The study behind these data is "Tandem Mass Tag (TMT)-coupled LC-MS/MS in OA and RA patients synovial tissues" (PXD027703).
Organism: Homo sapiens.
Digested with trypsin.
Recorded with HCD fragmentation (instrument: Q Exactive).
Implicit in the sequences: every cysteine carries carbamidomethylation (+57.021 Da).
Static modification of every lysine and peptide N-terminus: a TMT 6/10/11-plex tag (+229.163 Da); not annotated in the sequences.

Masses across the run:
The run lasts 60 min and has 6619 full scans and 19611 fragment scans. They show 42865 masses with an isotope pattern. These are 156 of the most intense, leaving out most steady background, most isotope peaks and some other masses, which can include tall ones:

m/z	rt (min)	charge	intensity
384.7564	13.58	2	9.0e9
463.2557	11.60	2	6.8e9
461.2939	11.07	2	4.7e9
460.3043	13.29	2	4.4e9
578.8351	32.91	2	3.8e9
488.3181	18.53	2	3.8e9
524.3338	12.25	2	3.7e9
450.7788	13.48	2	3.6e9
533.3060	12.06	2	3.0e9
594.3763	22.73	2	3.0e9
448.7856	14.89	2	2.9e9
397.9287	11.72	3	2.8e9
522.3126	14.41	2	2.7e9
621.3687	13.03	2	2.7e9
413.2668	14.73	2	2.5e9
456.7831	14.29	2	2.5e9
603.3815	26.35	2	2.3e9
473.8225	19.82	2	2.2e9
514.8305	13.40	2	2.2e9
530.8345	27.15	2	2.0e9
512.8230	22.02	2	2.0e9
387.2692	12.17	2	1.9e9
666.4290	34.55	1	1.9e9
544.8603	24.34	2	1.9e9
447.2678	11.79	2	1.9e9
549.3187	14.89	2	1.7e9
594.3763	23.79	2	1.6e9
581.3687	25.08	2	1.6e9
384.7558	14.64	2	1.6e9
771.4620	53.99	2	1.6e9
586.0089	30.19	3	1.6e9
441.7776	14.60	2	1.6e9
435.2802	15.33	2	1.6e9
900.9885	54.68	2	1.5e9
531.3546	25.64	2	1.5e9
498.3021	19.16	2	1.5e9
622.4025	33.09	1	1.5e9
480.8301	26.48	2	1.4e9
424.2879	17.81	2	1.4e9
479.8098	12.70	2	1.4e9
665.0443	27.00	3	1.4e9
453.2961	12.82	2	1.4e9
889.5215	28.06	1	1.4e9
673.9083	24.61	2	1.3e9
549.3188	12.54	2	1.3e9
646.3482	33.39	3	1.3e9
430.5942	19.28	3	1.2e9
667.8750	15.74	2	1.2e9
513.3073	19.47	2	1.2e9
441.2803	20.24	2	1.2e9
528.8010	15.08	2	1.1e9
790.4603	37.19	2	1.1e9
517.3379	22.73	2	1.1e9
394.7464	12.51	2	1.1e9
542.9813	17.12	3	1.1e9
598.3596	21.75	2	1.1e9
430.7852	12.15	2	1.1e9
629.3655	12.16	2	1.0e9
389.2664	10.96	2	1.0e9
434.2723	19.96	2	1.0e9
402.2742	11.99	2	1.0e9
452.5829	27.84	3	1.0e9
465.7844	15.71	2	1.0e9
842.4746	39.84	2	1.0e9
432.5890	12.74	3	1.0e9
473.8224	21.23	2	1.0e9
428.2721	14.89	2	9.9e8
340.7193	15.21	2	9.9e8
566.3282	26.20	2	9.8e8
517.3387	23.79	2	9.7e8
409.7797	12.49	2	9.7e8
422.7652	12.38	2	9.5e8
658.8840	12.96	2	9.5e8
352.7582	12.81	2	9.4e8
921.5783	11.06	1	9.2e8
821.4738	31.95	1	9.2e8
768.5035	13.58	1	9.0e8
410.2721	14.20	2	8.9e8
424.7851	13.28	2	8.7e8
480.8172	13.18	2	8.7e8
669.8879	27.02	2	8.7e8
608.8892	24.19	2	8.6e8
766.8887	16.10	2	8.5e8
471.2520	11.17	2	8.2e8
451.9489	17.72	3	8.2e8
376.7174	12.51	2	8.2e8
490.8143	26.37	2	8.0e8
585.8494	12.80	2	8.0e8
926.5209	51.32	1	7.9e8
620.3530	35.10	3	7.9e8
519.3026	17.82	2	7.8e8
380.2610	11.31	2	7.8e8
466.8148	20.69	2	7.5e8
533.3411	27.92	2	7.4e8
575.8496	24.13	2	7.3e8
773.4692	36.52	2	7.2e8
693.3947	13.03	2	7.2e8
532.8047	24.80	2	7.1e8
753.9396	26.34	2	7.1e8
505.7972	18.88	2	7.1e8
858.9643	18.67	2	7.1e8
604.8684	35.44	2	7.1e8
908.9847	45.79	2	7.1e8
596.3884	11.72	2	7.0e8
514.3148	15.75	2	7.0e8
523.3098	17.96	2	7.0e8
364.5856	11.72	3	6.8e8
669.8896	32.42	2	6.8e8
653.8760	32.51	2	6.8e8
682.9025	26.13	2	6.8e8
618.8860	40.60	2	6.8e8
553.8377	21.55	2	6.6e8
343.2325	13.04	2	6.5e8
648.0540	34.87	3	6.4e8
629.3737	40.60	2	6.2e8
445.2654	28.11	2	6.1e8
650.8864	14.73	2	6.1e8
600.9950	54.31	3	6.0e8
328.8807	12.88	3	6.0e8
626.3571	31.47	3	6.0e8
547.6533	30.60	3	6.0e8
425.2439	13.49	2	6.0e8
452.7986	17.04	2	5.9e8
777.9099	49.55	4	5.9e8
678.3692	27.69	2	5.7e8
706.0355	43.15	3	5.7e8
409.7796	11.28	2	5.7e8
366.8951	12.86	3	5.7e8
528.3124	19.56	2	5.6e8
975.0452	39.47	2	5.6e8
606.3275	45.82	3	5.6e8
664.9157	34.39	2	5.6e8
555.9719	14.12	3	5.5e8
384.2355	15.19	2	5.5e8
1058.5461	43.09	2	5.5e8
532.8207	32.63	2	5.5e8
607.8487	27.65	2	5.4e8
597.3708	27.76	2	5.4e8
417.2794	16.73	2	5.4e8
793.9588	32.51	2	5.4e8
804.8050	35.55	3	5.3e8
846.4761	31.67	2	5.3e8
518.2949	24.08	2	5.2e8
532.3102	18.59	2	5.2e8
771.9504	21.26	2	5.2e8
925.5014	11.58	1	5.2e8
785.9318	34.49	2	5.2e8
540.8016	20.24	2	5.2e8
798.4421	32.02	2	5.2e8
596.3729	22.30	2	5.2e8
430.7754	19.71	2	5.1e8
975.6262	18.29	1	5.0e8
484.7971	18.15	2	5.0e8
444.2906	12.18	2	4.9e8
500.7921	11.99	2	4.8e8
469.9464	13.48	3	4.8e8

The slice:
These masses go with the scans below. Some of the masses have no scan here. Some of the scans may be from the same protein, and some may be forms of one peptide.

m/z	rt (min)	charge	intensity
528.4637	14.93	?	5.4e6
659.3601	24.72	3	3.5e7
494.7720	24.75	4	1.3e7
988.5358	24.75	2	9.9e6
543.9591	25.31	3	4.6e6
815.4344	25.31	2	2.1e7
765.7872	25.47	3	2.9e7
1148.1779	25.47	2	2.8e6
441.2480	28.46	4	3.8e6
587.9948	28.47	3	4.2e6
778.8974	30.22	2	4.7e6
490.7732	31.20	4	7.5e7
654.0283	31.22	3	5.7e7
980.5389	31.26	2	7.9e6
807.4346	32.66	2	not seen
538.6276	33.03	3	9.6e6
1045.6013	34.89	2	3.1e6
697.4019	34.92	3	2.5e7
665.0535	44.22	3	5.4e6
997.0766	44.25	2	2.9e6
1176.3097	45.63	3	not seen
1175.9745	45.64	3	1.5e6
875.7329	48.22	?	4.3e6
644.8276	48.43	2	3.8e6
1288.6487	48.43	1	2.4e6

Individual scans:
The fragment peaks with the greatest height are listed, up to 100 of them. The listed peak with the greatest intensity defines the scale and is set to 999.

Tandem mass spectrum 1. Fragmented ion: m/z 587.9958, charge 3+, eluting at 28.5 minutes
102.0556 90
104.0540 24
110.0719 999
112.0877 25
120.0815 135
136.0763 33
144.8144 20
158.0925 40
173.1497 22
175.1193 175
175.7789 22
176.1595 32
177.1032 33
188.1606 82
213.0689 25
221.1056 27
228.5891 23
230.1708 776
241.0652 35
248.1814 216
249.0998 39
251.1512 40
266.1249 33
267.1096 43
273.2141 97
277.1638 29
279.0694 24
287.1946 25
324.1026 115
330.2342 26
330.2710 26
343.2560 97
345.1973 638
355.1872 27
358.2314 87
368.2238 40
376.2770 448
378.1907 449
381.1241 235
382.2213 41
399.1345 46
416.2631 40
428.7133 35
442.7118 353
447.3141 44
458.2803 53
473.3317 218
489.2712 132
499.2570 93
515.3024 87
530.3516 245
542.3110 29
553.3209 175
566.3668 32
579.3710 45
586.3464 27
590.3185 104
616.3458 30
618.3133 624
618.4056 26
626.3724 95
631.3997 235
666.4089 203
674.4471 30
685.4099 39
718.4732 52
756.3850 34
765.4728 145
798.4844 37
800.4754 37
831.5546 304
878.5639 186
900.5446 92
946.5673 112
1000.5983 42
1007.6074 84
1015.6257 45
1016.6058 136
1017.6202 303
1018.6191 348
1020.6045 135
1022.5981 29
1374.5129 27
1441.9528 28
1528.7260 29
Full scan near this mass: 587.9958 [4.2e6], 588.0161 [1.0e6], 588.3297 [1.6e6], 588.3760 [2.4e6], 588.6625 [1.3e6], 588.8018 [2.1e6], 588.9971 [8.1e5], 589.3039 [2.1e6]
Peptide call: GAMEHELVLHQLR
P(correct): 0.99
From: Myosin-1 (MYH1, P12882) (or a close relative)
Ions assigned: imm. E at 102.0556, imm. M at 104.0540, imm. H at 110.0719, imm. R-NH3 at 112.0877, y(1)-NH3 at 158.0925, y(1) at 175.1193, tag ion at 230.1708, y(4)^2 at 277.1638, b(1) at 287.1946, a(2) at 330.2342, b(2) at 358.2314, b(5)^2 at 378.1907, y(3) at 416.2631, b(6)^2 at 442.7118, b(3) at 489.2712, b(7)^2 at 499.2570, y(4) at 553.3209, a(4) at 590.3185, b(4) at 618.3133, y(5) at 666.4089, y(6) at 765.4728, y(7) at 878.5639, y(8) at 1007.6074

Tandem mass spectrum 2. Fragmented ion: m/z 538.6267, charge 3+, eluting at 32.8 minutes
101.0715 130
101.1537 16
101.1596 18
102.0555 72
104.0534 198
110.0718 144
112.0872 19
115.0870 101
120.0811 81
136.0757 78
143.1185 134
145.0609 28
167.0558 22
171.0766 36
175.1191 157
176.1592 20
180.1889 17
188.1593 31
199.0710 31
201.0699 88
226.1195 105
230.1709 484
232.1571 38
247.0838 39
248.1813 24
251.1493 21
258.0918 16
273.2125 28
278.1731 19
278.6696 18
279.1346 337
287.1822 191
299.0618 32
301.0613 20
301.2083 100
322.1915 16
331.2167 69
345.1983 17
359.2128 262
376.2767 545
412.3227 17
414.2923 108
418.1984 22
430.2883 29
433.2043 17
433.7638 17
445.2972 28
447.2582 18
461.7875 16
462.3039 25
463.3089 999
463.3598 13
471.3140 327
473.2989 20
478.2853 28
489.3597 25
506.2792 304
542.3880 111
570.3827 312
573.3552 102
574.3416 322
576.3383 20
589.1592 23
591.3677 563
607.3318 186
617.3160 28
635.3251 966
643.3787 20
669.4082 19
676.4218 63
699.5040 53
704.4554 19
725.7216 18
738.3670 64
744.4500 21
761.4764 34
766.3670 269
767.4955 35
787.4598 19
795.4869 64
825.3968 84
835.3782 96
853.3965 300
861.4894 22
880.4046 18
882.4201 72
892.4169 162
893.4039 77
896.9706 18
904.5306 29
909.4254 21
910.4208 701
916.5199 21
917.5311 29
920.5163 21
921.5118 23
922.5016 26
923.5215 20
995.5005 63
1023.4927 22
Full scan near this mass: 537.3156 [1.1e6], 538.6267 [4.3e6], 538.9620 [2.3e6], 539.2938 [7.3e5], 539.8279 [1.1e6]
Peptide call: EFEMSGLQSK
P(correct): 0.99
From: Myosin-1 (MYH1, P12882)
Ions assigned: imm. Q at 101.0715, imm. E at 102.0555, imm. M at 104.0534, imm. F at 120.0811, int. SG at 145.0609, tag ion at 230.1709, y(2)^2 at 232.1571, y(3)-H2O^2 at 287.1822, a(1) at 331.2167, b(1) at 359.2128, y(1) at 376.2767, y(2)-H2O at 445.2972, y(2) at 463.3089, a(2) at 478.2853, b(2) at 506.2792, y(3)-H2O at 573.3552, y(3)-NH3 at 574.3416, y(3) at 591.3677, a(3) at 607.3318, b(3)-H2O at 617.3160, b(3) at 635.3251, y(4) at 704.4554, a(4) at 738.3670, y(5)-NH3 at 744.4500, y(5) at 761.4764, b(4) at 766.3670, b(5)-H2O at 835.3782, b(5) at 853.3965, a(6) at 882.4201, b(6)-H2O at 892.4169, b(6) at 910.4208, b(7) at 1023.4927

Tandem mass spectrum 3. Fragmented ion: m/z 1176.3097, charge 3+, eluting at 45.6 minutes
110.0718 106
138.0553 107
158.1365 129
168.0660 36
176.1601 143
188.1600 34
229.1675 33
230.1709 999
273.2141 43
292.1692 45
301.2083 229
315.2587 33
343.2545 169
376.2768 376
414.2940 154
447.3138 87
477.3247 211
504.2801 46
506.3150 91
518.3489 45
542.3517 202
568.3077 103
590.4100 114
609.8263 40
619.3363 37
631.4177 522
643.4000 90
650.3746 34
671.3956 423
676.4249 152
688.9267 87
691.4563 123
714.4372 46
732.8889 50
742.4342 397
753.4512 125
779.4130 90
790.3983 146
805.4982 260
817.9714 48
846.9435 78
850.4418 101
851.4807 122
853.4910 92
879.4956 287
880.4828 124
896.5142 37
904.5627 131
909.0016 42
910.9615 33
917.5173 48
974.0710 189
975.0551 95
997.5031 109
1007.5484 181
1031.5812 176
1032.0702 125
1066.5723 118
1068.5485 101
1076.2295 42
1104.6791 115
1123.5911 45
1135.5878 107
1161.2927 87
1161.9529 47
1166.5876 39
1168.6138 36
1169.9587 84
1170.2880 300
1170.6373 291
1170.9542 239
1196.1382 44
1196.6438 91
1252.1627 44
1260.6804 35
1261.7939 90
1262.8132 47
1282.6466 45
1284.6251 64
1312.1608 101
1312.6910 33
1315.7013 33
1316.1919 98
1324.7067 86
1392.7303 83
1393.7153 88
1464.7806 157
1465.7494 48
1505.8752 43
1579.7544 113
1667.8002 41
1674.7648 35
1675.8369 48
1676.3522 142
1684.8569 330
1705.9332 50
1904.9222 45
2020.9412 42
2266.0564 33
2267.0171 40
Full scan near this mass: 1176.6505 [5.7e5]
Peptide call: ALQEAHQQTLDDLQAEEDKVNTLTK as its M+1 isotope
P(correct): 0.80
Other candidates: ALQEAHQQTLDDLQ(deam)AEEDKVNTLTK (prob. 0.10)
From: Myosin-1 (MYH1, P12882) (or a close relative)
Ions assigned (best match): imm. H at 110.0718, tag ion at 230.1709, a(1) at 273.2141, b(1) at 301.2083, y(1) at 376.2768, b(2) at 414.2940, y(2) at 477.3247, b(7)^2 at 504.2801, b(3) at 542.3517, b(8)^2 at 568.3077, y(3) at 590.4100, b(9)-H2O^2 at 609.8263, y(7)^2 at 631.4177, a(4) at 643.4000, b(4) at 671.3956, y(8)^2 at 688.9267, y(4) at 691.4563, a(5) at 714.4372, b(11)^2 at 732.8889, b(5) at 742.4342, y(9)^2 at 753.4512, b(12)^2 at 790.3983, y(5) at 805.4982, y(10)^2 at 817.9714, b(13)^2 at 846.9435, y(11)^2 at 853.4910, b(6) at 879.4956, y(6) at 904.5627, y(12)-NH3^2 at 909.0016, b(14)^2 at 910.9615, y(12)^2 at 917.5173, y(13)^2 at 974.0710, b(7) at 1007.5484, y(14)^2 at 1031.5812, b(8) at 1135.5878, precursor-H2O^3 at 1169.9587, precursor-NH3^3 at 1170.2880, y(17)^2 at 1196.1382, y(17)^2+i at 1196.6438, y(19)-NH3^2 at 1315.7013, y(19)-NH3^2+i at 1316.1919, y(20)^2 at 1392.7303, b(11) at 1464.7806, y(9) at 1505.8752, b(13)-NH3 at 1675.8369

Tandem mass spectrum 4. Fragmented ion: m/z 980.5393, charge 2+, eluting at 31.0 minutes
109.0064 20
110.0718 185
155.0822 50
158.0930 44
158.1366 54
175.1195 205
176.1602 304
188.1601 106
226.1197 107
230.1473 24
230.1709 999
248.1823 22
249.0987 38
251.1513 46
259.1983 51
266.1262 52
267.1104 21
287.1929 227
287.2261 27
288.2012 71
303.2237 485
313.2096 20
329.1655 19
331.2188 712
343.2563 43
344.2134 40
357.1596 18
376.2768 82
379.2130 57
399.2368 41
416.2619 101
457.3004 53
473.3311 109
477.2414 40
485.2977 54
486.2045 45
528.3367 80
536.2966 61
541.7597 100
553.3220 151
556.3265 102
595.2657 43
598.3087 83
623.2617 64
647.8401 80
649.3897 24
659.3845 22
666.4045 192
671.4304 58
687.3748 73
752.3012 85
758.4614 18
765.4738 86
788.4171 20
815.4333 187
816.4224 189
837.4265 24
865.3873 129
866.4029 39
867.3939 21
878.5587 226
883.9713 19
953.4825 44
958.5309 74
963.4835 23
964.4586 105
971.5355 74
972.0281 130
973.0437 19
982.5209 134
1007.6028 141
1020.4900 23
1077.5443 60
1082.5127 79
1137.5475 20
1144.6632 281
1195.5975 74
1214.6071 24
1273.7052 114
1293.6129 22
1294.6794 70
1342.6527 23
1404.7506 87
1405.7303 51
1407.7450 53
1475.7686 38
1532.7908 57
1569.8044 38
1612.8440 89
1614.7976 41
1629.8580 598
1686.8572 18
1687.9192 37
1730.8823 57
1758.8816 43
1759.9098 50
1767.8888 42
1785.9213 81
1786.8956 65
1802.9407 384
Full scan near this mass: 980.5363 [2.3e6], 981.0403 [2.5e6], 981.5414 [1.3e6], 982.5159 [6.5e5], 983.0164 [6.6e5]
Relative to scan 1, this peptide measures about 198.10 Da heavier. Shared peaks include scan 1's y(1), y(3), y(4), y(5), y(6), y(7) and y(8). Shifted by that mass, divided by the ion's charge: that scan's b(1) to 485.2977 (b(3) here), b(2) to 556.3265 (b(4) here), b(3) to 687.3748 (b(5) here), b(4) to 816.4224 (b(6) here), b(5)^2 to 477.2414 (b(7)^2 here).
Peptide call: TPGAMEHELVLHQLR
P(correct): 0.99
From: Myosin-1 (MYH1, P12882) (or a close relative)
Ions assigned: imm. H at 110.0718, int. PG at 155.0822, y(1)-NH3 at 158.0930, y(1) at 175.1195, int. PGA at 226.1197, tag ion at 230.1709, int. EH-H2O at 249.0987, int. LH at 251.1513, int. HQ at 266.1262, int. EH at 267.1104, y(2) at 288.2012, a(1) at 303.2237, b(1) at 331.2188, int. PGAM at 357.1596, int. LHQ at 379.2130, y(3)-NH3 at 399.2368, y(3) at 416.2619, a(3) at 457.3004, b(7)^2 at 477.2414, b(3) at 485.2977, int. PGAME at 486.2045, a(4) at 528.3367, y(4)-NH3 at 536.2966, b(8)^2 at 541.7597, y(4) at 553.3220, b(4) at 556.3265, b(9)^2 at 598.3087, int. PGAMEH at 623.2617, b(10)^2 at 647.8401, y(5)-NH3 at 649.3897, y(5) at 666.4045, b(5) at 687.3748, y(6) at 765.4738, a(6) at 788.4171, y(14)^2 at 815.4333, b(6) at 816.4224, y(7) at 878.5587, b(7) at 953.4825, precursor-H2O^2 at 971.5355, precursor-NH3^2 at 972.0281, y(8) at 1007.6028, b(8) at 1082.5127, y(9) at 1144.6632, b(9) at 1195.5975, y(10) at 1273.7052, b(10) at 1294.6794, y(11) at 1404.7506, b(11) at 1407.7450, y(12) at 1475.7686, y(13) at 1532.7908, y(14)-NH3 at 1612.8440, y(14) at 1629.8580, b(14) at 1785.9213

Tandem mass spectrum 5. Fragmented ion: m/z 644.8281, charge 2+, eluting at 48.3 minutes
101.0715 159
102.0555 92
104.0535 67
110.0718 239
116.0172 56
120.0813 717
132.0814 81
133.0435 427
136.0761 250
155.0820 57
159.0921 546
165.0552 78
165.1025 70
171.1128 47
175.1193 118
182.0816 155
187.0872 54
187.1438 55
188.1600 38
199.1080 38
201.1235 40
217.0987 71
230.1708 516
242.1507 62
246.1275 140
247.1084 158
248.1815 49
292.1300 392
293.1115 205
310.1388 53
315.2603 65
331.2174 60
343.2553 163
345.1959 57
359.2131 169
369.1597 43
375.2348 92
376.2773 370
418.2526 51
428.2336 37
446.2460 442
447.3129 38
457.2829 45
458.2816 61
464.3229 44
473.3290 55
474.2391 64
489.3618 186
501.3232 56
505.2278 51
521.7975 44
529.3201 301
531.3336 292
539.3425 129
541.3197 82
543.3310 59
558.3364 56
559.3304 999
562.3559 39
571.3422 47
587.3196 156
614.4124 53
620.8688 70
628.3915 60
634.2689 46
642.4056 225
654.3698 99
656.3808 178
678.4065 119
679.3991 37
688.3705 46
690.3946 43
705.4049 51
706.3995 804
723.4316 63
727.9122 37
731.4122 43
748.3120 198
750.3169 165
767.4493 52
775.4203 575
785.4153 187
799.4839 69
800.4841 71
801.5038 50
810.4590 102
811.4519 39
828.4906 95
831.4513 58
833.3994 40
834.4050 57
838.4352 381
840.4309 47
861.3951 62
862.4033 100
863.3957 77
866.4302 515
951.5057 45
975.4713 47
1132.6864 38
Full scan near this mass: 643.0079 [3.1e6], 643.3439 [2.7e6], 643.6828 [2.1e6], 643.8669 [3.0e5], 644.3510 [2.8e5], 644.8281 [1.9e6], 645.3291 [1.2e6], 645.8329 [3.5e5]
Peptide call: ESIFCIQY
P(correct): 0.99
From: Myosin-1 (MYH1, P12882) (or a close relative)
Ions assigned: imm. Q at 101.0715, imm. E at 102.0555, imm. F at 120.0813, imm. C(cam) at 133.0435, imm. Y at 136.0761, y(1) at 182.0816, tag ion at 230.1708, y(2)-H2O at 292.1300, y(2)-NH3 at 293.1115, y(2) at 310.1388, a(1) at 331.2174, b(1) at 359.2131, a(2) at 418.2526, b(2)-H2O at 428.2336, b(2) at 446.2460, a(3) at 531.3336, b(3)-H2O at 541.3197, b(3) at 559.3304, a(4) at 678.4065, b(4) at 706.3995, a(5) at 838.4352, b(5) at 866.4302

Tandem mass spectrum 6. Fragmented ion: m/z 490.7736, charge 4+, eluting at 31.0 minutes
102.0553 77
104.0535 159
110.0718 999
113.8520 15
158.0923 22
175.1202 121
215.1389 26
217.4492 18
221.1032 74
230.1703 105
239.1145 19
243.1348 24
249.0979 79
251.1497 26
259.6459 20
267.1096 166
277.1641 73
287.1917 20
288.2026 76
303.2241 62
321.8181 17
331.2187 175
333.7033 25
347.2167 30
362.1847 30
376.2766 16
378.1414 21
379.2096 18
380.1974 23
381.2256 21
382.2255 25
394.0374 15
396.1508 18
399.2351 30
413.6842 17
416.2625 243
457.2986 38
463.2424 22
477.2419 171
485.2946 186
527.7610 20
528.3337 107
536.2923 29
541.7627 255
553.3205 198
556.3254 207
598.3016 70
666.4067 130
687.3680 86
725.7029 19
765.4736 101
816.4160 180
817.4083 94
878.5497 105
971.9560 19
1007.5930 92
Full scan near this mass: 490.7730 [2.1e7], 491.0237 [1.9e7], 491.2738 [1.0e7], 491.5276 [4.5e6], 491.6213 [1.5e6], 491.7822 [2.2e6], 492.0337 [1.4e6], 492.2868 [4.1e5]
Same neutral mass as scan 4, at another charge and at about the same time. The peaks in common include scan 4's y(1), y(2), y(3), y(4), y(5), y(6), y(7) and y(8).
Peptide call: TPGAMEHELVLHQLR
P(correct): 0.99
From: Myosin-1 (MYH1, P12882) (or a close relative)
Ions assigned: imm. E at 102.0553, imm. M at 104.0535, imm. H at 110.0718, y(1)-NH3 at 158.0923, y(1) at 175.1202, int. EL-CO at 215.1389, tag ion at 230.1703, int. EH-CO at 239.1145, int. EL at 243.1348, int. EH-H2O at 249.0979, int. LH at 251.1497, int. EH at 267.1096, y(4)^2 at 277.1641, y(2) at 288.2026, a(1) at 303.2241, b(1) at 331.2187, y(5)^2 at 333.7033, int. EHE-H2O at 378.1414, int. LHQ at 379.2096, y(9)^3 at 382.2255, int. EHE at 396.1508, y(3)-NH3 at 399.2351, y(3) at 416.2625, a(3) at 457.2986, b(7)^2 at 477.2419, b(3) at 485.2946, a(4) at 528.3337, y(4)-NH3 at 536.2923, b(8)^2 at 541.7627, y(4) at 553.3205, b(4) at 556.3254, b(9)^2 at 598.3016, y(5) at 666.4067, b(5) at 687.3680, y(6) at 765.4736, b(6) at 816.4160, y(7) at 878.5497, y(8) at 1007.5930

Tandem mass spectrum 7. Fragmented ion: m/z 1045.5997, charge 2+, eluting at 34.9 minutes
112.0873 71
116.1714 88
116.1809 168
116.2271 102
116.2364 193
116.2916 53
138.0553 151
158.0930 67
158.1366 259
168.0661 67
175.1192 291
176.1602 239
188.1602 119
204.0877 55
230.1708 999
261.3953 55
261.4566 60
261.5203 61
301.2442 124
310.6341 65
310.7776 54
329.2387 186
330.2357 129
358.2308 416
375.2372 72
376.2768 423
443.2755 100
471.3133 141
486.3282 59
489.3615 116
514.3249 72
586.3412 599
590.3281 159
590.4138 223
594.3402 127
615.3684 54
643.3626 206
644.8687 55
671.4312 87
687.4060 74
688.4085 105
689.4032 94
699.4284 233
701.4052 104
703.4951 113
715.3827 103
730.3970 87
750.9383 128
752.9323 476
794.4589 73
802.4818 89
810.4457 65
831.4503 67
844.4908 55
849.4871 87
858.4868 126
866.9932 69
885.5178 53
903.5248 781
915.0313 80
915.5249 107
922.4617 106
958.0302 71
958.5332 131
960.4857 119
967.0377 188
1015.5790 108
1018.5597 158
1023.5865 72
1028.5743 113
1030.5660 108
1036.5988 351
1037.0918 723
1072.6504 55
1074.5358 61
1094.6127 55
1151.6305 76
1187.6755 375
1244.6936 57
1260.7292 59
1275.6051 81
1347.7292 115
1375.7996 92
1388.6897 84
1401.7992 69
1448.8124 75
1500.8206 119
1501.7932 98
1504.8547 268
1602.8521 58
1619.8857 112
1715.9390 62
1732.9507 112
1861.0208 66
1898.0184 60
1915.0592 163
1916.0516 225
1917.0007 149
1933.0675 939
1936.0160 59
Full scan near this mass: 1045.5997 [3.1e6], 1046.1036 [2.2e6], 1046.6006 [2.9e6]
Peptide call: QLDEKDTLVSQLSR
P(correct): 0.99
From: Myosin-1 (MYH1, P12882)
Ions assigned: imm. R-NH3 at 112.0873, y(1)-NH3 at 158.0930, y(1) at 175.1192, tag ion at 230.1708, a(1) at 330.2357, b(1) at 358.2308, y(3) at 375.2372, b(2) at 471.3133, b(3) at 586.3412, y(5) at 590.3281, b(7)^2 at 644.8687, y(10)^2 at 688.4085, y(6) at 689.4032, b(8)^2 at 701.4052, b(4) at 715.3827, b(9)^2 at 750.9383, y(11)^2 at 752.9323, b(10)^2 at 794.4589, y(7) at 802.4818, y(12)^2 at 810.4457, b(11)-H2O^2 at 849.4871, b(11)^2 at 858.4868, y(13)^2 at 866.9932, y(8)-H2O at 885.5178, y(8) at 903.5248, b(12)^2 at 915.0313, b(12)^2+i at 915.5249, b(13)^2 at 958.5332, y(9) at 1018.5597, precursor-H2O^2 at 1036.5988, precursor-NH3^2 at 1037.0918, b(5) at 1072.6504, b(6) at 1187.6755, y(10) at 1375.7996, b(8) at 1401.7992, y(11) at 1504.8547, y(12)-NH3 at 1602.8521, y(12) at 1619.8857, b(11) at 1715.9390, y(13) at 1732.9507, b(13) at 1916.0516
Probable co-eluting peptide: VNAESTENNSLLTIK/2 at m/z 1046.09, with y(1) at 376.2768, y(2) at 489.3615, b(4) at 643.3626, y(4) at 703.4951, b(5) at 730.3970, b(7) at 960.4857, b(8) at 1074.5358, b(10) at 1275.6051, b(11) at 1388.6897, y(11) at 1448.8124

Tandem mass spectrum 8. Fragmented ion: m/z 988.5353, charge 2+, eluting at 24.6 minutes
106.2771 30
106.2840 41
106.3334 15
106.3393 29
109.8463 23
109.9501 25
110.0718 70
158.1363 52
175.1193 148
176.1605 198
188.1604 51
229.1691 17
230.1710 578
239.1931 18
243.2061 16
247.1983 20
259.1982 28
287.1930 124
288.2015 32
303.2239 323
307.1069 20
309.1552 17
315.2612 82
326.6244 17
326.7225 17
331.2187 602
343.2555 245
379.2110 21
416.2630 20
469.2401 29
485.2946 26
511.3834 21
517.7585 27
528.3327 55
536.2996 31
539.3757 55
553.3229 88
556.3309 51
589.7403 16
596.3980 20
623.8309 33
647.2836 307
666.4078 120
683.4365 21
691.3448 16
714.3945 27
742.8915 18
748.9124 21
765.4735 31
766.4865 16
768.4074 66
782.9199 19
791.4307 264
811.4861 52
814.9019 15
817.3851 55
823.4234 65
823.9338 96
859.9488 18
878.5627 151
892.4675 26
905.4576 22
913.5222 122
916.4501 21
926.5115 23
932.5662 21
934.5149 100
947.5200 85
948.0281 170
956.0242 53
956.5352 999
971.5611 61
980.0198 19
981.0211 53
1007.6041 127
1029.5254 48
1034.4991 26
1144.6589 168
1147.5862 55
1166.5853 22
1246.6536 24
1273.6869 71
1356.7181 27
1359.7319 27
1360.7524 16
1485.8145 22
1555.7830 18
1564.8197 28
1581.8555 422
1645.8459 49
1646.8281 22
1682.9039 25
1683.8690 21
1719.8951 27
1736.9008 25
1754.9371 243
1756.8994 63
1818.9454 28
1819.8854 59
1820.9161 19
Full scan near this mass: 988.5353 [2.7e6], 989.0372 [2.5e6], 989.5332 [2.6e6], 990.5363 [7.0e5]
Against scan 6, this peptide measures about 15.99 Da heavier. Shared peaks include scan 6's y(1), y(2), y(3), y(4), y(5), y(6), y(7) and y(8).
Peptide call: TPGAM(ox)EHELVLHQLR
P(correct): 0.99
From: Myosin-1 (MYH1, P12882) (or a close relative)
Ions assigned: imm. H at 110.0718, y(1) at 175.1193, tag ion at 230.1710, y(2) at 288.2015, a(1) at 303.2239, b(1) at 331.2187, int. LHQ at 379.2110, y(3) at 416.2630, b(3) at 485.2946, a(4) at 528.3327, y(4)-NH3 at 536.2996, y(4) at 553.3229, b(4) at 556.3309, y(5) at 666.4078, y(6) at 765.4735, b(6)-CH4SO at 768.4074, y(14)-CH4SO^2 at 791.4307, y(14)^2 at 823.4234, y(7) at 878.5627, b(14)-H2O^2 at 892.4675, precursor-CH4SO^2 at 956.5352, precursor-NH3^2 at 980.0198, y(8) at 1007.6041, y(9) at 1144.6589, y(10) at 1273.6869, y(14)-CH4SO at 1581.8555, y(14) at 1645.8459

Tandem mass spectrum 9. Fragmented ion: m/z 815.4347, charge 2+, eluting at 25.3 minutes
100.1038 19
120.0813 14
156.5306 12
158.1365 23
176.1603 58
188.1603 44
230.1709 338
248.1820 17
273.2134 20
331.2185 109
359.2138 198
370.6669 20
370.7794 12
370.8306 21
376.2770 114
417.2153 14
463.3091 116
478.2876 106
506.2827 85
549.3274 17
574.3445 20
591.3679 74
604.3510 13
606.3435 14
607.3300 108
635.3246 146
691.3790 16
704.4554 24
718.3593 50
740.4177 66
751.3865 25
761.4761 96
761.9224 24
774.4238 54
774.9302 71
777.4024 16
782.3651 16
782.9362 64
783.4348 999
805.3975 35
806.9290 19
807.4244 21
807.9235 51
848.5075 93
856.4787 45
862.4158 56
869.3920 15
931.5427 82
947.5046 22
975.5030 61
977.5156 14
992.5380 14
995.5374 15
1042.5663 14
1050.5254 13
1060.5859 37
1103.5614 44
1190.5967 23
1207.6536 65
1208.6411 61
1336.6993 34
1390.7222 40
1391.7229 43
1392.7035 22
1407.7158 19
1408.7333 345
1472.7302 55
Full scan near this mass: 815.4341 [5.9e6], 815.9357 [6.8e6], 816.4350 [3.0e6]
Relative to scan 2, this peptide measures about 16.00 Da heavier. Shared peaks include scan 2's b(1), b(2), b(3), y(1), y(2), y(3), y(4) and y(5). Shifted by that mass: scan 2's b(4) to 782.3651, b(5) to 869.3920.
Peptide call: EFEM(ox)SGLQSK
P(correct): 0.99
From: Myosin-1 (MYH1, P12882)
Ions assigned: imm. F at 120.0813, tag ion at 230.1709, a(1) at 331.2185, b(1) at 359.2138, y(1) at 376.2770, y(2) at 463.3091, a(2) at 478.2876, b(2) at 506.2827, y(3)-NH3 at 574.3445, y(3) at 591.3679, a(3) at 607.3300, b(3) at 635.3246, y(4) at 704.4554, b(4)-CH4SO at 718.3593, y(5) at 761.4761, b(4) at 782.3651, precursor-CH4SO^2 at 783.4348, b(5)-CH4SO at 805.3975, precursor-NH3^2 at 806.9290, precursor-NH3^2+i at 807.4244, y(6) at 848.5075, b(6)-CH4SO at 862.4158, b(5) at 869.3920, y(7)-CH4SO at 931.5427, b(7)-CH4SO at 975.5030, y(7) at 995.5374, y(8)-CH4SO at 1060.5859, b(8)-CH4SO at 1103.5614, b(9)-CH4SO at 1190.5967, y(9)-CH4SO at 1207.6536

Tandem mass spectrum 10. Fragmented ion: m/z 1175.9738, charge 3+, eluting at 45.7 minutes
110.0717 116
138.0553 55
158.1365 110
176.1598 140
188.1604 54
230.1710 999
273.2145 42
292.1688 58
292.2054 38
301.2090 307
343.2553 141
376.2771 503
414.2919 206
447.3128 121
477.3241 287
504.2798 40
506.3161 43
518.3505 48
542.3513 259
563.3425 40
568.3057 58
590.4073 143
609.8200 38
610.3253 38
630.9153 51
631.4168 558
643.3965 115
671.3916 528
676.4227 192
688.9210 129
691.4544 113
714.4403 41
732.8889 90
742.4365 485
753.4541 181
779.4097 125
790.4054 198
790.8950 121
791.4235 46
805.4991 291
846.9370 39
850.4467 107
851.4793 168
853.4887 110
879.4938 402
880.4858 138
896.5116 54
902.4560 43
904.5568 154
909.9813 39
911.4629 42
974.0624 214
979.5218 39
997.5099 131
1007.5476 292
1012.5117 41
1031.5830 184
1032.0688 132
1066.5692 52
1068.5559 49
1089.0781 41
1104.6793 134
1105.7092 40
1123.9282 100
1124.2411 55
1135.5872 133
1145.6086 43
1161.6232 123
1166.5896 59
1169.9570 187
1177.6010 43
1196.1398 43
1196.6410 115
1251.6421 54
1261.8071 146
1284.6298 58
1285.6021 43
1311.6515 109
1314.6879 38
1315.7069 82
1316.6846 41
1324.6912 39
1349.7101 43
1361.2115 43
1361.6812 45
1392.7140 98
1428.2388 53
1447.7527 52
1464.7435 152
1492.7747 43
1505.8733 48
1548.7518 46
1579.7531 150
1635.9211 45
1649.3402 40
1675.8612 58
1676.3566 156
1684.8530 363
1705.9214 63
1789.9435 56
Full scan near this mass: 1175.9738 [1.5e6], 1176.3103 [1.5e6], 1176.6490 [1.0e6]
Peptide call: ALQEAHQQTLDDLQAEEDKVNTLTK
P(correct): 0.99
From: Myosin-1 (MYH1, P12882) (or a close relative)
Ions assigned: imm. H at 110.0717, tag ion at 230.1710, a(1) at 273.2145, b(1) at 301.2090, y(1) at 376.2771, b(2) at 414.2919, y(2) at 477.3241, b(7)^2 at 504.2798, b(3) at 542.3513, b(8)^2 at 568.3057, y(3) at 590.4073, b(9)-H2O^2 at 609.8200, b(9)-NH3^2 at 610.3253, y(7)^2 at 631.4168, a(4) at 643.3965, b(4) at 671.3916, y(8)^2 at 688.9210, y(4) at 691.4544, b(11)^2 at 732.8889, b(5) at 742.4365, y(9)^2 at 753.4541, b(12)^2 at 790.4054, y(5) at 805.4991, b(13)^2 at 846.9370, y(11)^2 at 853.4887, b(6) at 879.4938, b(14)-NH3^2 at 902.4560, y(6) at 904.5568, y(13)^2 at 974.0624, b(7) at 1007.5476, y(14)^2 at 1031.5830, y(15)^2 at 1089.0781, b(8) at 1135.5872, y(16)^2 at 1145.6086, precursor-H2O^3 at 1169.9570, y(17)^2 at 1196.1398, y(17)^2+i at 1196.6410, y(7) at 1261.8071, b(19)^2 at 1311.6515, y(19)-NH3^2 at 1315.7069, b(20)^2 at 1361.2115, y(21)^2 at 1428.2388, b(11)-NH3 at 1447.7527, b(11) at 1464.7435, y(22)^2 at 1492.7747, y(9) at 1505.8733, b(13)-NH3 at 1675.8612

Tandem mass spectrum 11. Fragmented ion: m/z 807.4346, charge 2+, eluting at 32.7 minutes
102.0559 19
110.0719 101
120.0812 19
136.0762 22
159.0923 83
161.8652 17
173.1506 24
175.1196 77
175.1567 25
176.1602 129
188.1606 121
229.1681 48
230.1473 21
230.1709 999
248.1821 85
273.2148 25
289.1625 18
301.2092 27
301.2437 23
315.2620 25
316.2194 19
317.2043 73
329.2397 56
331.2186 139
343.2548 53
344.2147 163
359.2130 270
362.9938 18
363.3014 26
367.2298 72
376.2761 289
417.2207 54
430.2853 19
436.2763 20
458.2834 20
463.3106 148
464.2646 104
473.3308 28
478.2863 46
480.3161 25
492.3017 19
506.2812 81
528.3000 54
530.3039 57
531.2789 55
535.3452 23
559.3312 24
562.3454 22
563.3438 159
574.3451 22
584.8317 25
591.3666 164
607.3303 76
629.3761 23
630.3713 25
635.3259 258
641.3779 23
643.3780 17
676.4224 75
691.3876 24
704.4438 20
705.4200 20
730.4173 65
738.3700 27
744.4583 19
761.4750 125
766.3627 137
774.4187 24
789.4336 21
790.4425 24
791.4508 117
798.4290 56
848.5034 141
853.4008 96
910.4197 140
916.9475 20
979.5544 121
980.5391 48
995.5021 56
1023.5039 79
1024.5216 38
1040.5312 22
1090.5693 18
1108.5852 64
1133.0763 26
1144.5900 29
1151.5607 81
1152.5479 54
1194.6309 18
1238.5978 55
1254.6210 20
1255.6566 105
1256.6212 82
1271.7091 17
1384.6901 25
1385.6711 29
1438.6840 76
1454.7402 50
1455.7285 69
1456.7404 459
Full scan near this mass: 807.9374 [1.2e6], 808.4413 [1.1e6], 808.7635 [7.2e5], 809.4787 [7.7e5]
Same neutral mass as scan 2, at another charge and at about the same time. The peaks in common include that scan's b(5), b(6), b(7), y(1), y(2), y(3), y(4) and y(5).
Peptide call: EFEMSGLQSK
P(correct): 0.99
From: Myosin-1 (MYH1, P12882)
Ions assigned: imm. E at 102.0559, imm. F at 120.0812, tag ion at 230.1709, a(1) at 331.2186, b(1) at 359.2130, y(1) at 376.2761, y(2) at 463.3106, a(2) at 478.2863, b(2) at 506.2812, y(3)-NH3 at 574.3451, y(3) at 591.3666, a(3) at 607.3303, b(3) at 635.3259, y(4) at 704.4438, a(4) at 738.3700, y(5) at 761.4750, b(4) at 766.3627, precursor-H2O^2 at 798.4290, y(6) at 848.5034, b(5) at 853.4008, b(6) at 910.4197, y(7) at 979.5544, a(7) at 995.5021, b(7) at 1023.5039, y(8)-H2O at 1090.5693, y(8) at 1108.5852, b(8) at 1151.5607, b(9) at 1238.5978, y(9) at 1255.6566

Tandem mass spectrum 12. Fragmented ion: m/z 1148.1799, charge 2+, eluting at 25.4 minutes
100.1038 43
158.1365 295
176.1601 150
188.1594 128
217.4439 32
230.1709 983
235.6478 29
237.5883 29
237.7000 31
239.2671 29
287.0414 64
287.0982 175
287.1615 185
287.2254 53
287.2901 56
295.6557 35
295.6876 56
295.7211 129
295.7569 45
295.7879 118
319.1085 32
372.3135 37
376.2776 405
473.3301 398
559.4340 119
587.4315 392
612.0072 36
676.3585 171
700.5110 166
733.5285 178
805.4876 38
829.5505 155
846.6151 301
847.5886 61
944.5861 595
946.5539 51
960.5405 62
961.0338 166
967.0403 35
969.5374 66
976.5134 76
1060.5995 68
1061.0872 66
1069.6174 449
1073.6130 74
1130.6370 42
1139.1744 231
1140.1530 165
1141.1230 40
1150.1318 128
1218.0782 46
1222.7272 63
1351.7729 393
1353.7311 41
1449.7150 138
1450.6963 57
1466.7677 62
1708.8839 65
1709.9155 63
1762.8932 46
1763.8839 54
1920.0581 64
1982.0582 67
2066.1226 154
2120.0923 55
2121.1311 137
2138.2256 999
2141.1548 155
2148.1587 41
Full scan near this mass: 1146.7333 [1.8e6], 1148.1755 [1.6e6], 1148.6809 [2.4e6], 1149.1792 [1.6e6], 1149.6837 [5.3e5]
Peptide call: KLEDECSELKK
P(correct): 0.99
From: Myosin-1 (MYH1, P12882) (or a close relative)
Ions assigned: tag ion at 230.1709, y(1) at 376.2776, a(1) at 559.4340, b(1) at 587.4315, b(2) at 700.5110, y(2) at 733.5285, b(3) at 829.5505, y(3) at 846.6151, b(4) at 944.5861, b(10)^2 at 960.5405, b(5) at 1073.6130, precursor-H2O^2 at 1139.1744, y(6) at 1222.7272, y(7) at 1351.7729, b(8) at 1449.7150, y(8) at 1466.7677, b(10) at 1920.0581

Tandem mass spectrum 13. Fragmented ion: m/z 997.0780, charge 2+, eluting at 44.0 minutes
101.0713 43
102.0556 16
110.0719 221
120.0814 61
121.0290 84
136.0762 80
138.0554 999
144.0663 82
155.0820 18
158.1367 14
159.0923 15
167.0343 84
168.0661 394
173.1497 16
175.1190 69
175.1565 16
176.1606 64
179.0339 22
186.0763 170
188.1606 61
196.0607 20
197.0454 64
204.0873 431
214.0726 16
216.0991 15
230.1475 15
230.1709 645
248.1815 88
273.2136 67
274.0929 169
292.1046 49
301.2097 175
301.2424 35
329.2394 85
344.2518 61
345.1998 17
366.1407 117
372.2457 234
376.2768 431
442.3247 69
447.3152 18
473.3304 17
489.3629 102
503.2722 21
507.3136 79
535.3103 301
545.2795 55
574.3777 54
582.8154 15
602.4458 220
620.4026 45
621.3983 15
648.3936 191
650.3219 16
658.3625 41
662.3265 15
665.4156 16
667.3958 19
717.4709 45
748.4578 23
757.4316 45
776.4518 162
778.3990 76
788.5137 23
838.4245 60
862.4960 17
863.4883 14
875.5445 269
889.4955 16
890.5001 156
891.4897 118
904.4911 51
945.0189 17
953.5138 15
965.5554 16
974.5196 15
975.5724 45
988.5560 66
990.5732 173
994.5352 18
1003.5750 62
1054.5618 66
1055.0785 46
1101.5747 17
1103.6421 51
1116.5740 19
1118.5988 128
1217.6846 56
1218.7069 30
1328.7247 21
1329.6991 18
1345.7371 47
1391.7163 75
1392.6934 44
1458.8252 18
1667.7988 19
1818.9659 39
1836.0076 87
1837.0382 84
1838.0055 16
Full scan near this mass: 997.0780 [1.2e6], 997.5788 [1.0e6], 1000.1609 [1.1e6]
Peptide call: AAYLQNLN(deam)SADLLK
P(correct): 0.99
From: Myosin-1 (MYH1, P12882)
Ions assigned: imm. Q at 101.0713, imm. Y at 136.0762, tag ion at 230.1709, a(1) at 273.2136, b(1) at 301.2097, a(2) at 344.2518, b(2) at 372.2457, y(1) at 376.2768, y(2) at 489.3629, a(3) at 507.3136, b(3) at 535.3103, y(3) at 602.4458, a(4) at 620.4026, b(4) at 648.3936, y(4) at 717.4709, a(5) at 748.4578, b(5) at 776.4518, y(5) at 788.5137, a(6) at 862.4960, y(6) at 875.5445, b(6) at 890.5001, precursor-NH3^2 at 988.5560, y(7) at 990.5732, b(7) at 1003.5750, b(8)-NH3 at 1101.5747, y(8) at 1103.6421, b(8) at 1118.5988, y(9) at 1217.6846, y(10)-NH3 at 1328.7247, y(10) at 1345.7371, b(11) at 1391.7163, y(11) at 1458.8252

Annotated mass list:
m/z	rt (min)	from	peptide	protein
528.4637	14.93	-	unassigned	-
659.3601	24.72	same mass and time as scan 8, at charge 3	TPGAM(ox)EHELVLHQLR	MYH1 (or a close relative)
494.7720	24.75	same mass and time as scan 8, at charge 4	TPGAM(ox)EHELVLHQLR	MYH1 (or a close relative)
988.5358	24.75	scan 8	TPGAM(ox)EHELVLHQLR	MYH1 (or a close relative)
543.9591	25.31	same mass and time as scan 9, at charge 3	EFEM(ox)SGLQSK	MYH1
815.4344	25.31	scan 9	EFEM(ox)SGLQSK	MYH1
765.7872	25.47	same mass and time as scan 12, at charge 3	KLEDECSELKK	MYH1 (or a close relative)
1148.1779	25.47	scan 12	KLEDECSELKK	MYH1 (or a close relative)
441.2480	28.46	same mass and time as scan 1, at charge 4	GAMEHELVLHQLR	MYH1 (or a close relative)
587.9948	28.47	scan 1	GAMEHELVLHQLR	MYH1 (or a close relative)
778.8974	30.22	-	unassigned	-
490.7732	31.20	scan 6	TPGAMEHELVLHQLR	MYH1 (or a close relative)
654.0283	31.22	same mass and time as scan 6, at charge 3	TPGAMEHELVLHQLR	MYH1 (or a close relative)
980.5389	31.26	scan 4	TPGAMEHELVLHQLR	MYH1 (or a close relative)
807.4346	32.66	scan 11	EFEMSGLQSK	MYH1
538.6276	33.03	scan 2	EFEMSGLQSK	MYH1
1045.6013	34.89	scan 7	QLDEKDTLVSQLSR	MYH1
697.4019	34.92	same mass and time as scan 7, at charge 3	QLDEKDTLVSQLSR	MYH1
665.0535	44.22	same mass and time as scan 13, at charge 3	AAYLQNLN(deam)SADLLK	MYH1
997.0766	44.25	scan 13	AAYLQNLN(deam)SADLLK	MYH1
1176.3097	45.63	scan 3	ALQEAHQQTLDDLQAEEDKVNTLTK as its M+1 isotope (uncertain)	MYH1 (or a close relative)
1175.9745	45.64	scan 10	ALQEAHQQTLDDLQAEEDKVNTLTK	MYH1 (or a close relative)
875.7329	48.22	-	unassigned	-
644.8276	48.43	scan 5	ESIFCIQY	MYH1 (or a close relative)
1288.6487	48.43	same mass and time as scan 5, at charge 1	ESIFCIQY	MYH1 (or a close relative)

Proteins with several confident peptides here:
- Scans 1, 2, 3, 4, 5, 6, 7, 8, 9, 10, 11, 12 and 13: 8 peptides of Myosin-1 (MYH1, P12882). These scans cover residues 387-400, 684-698, 813-820, 946-956, 1002-1026, 1088-1097 and 1294-1307 of its 1939 residues. 5 of the peptides could also come from a close relative.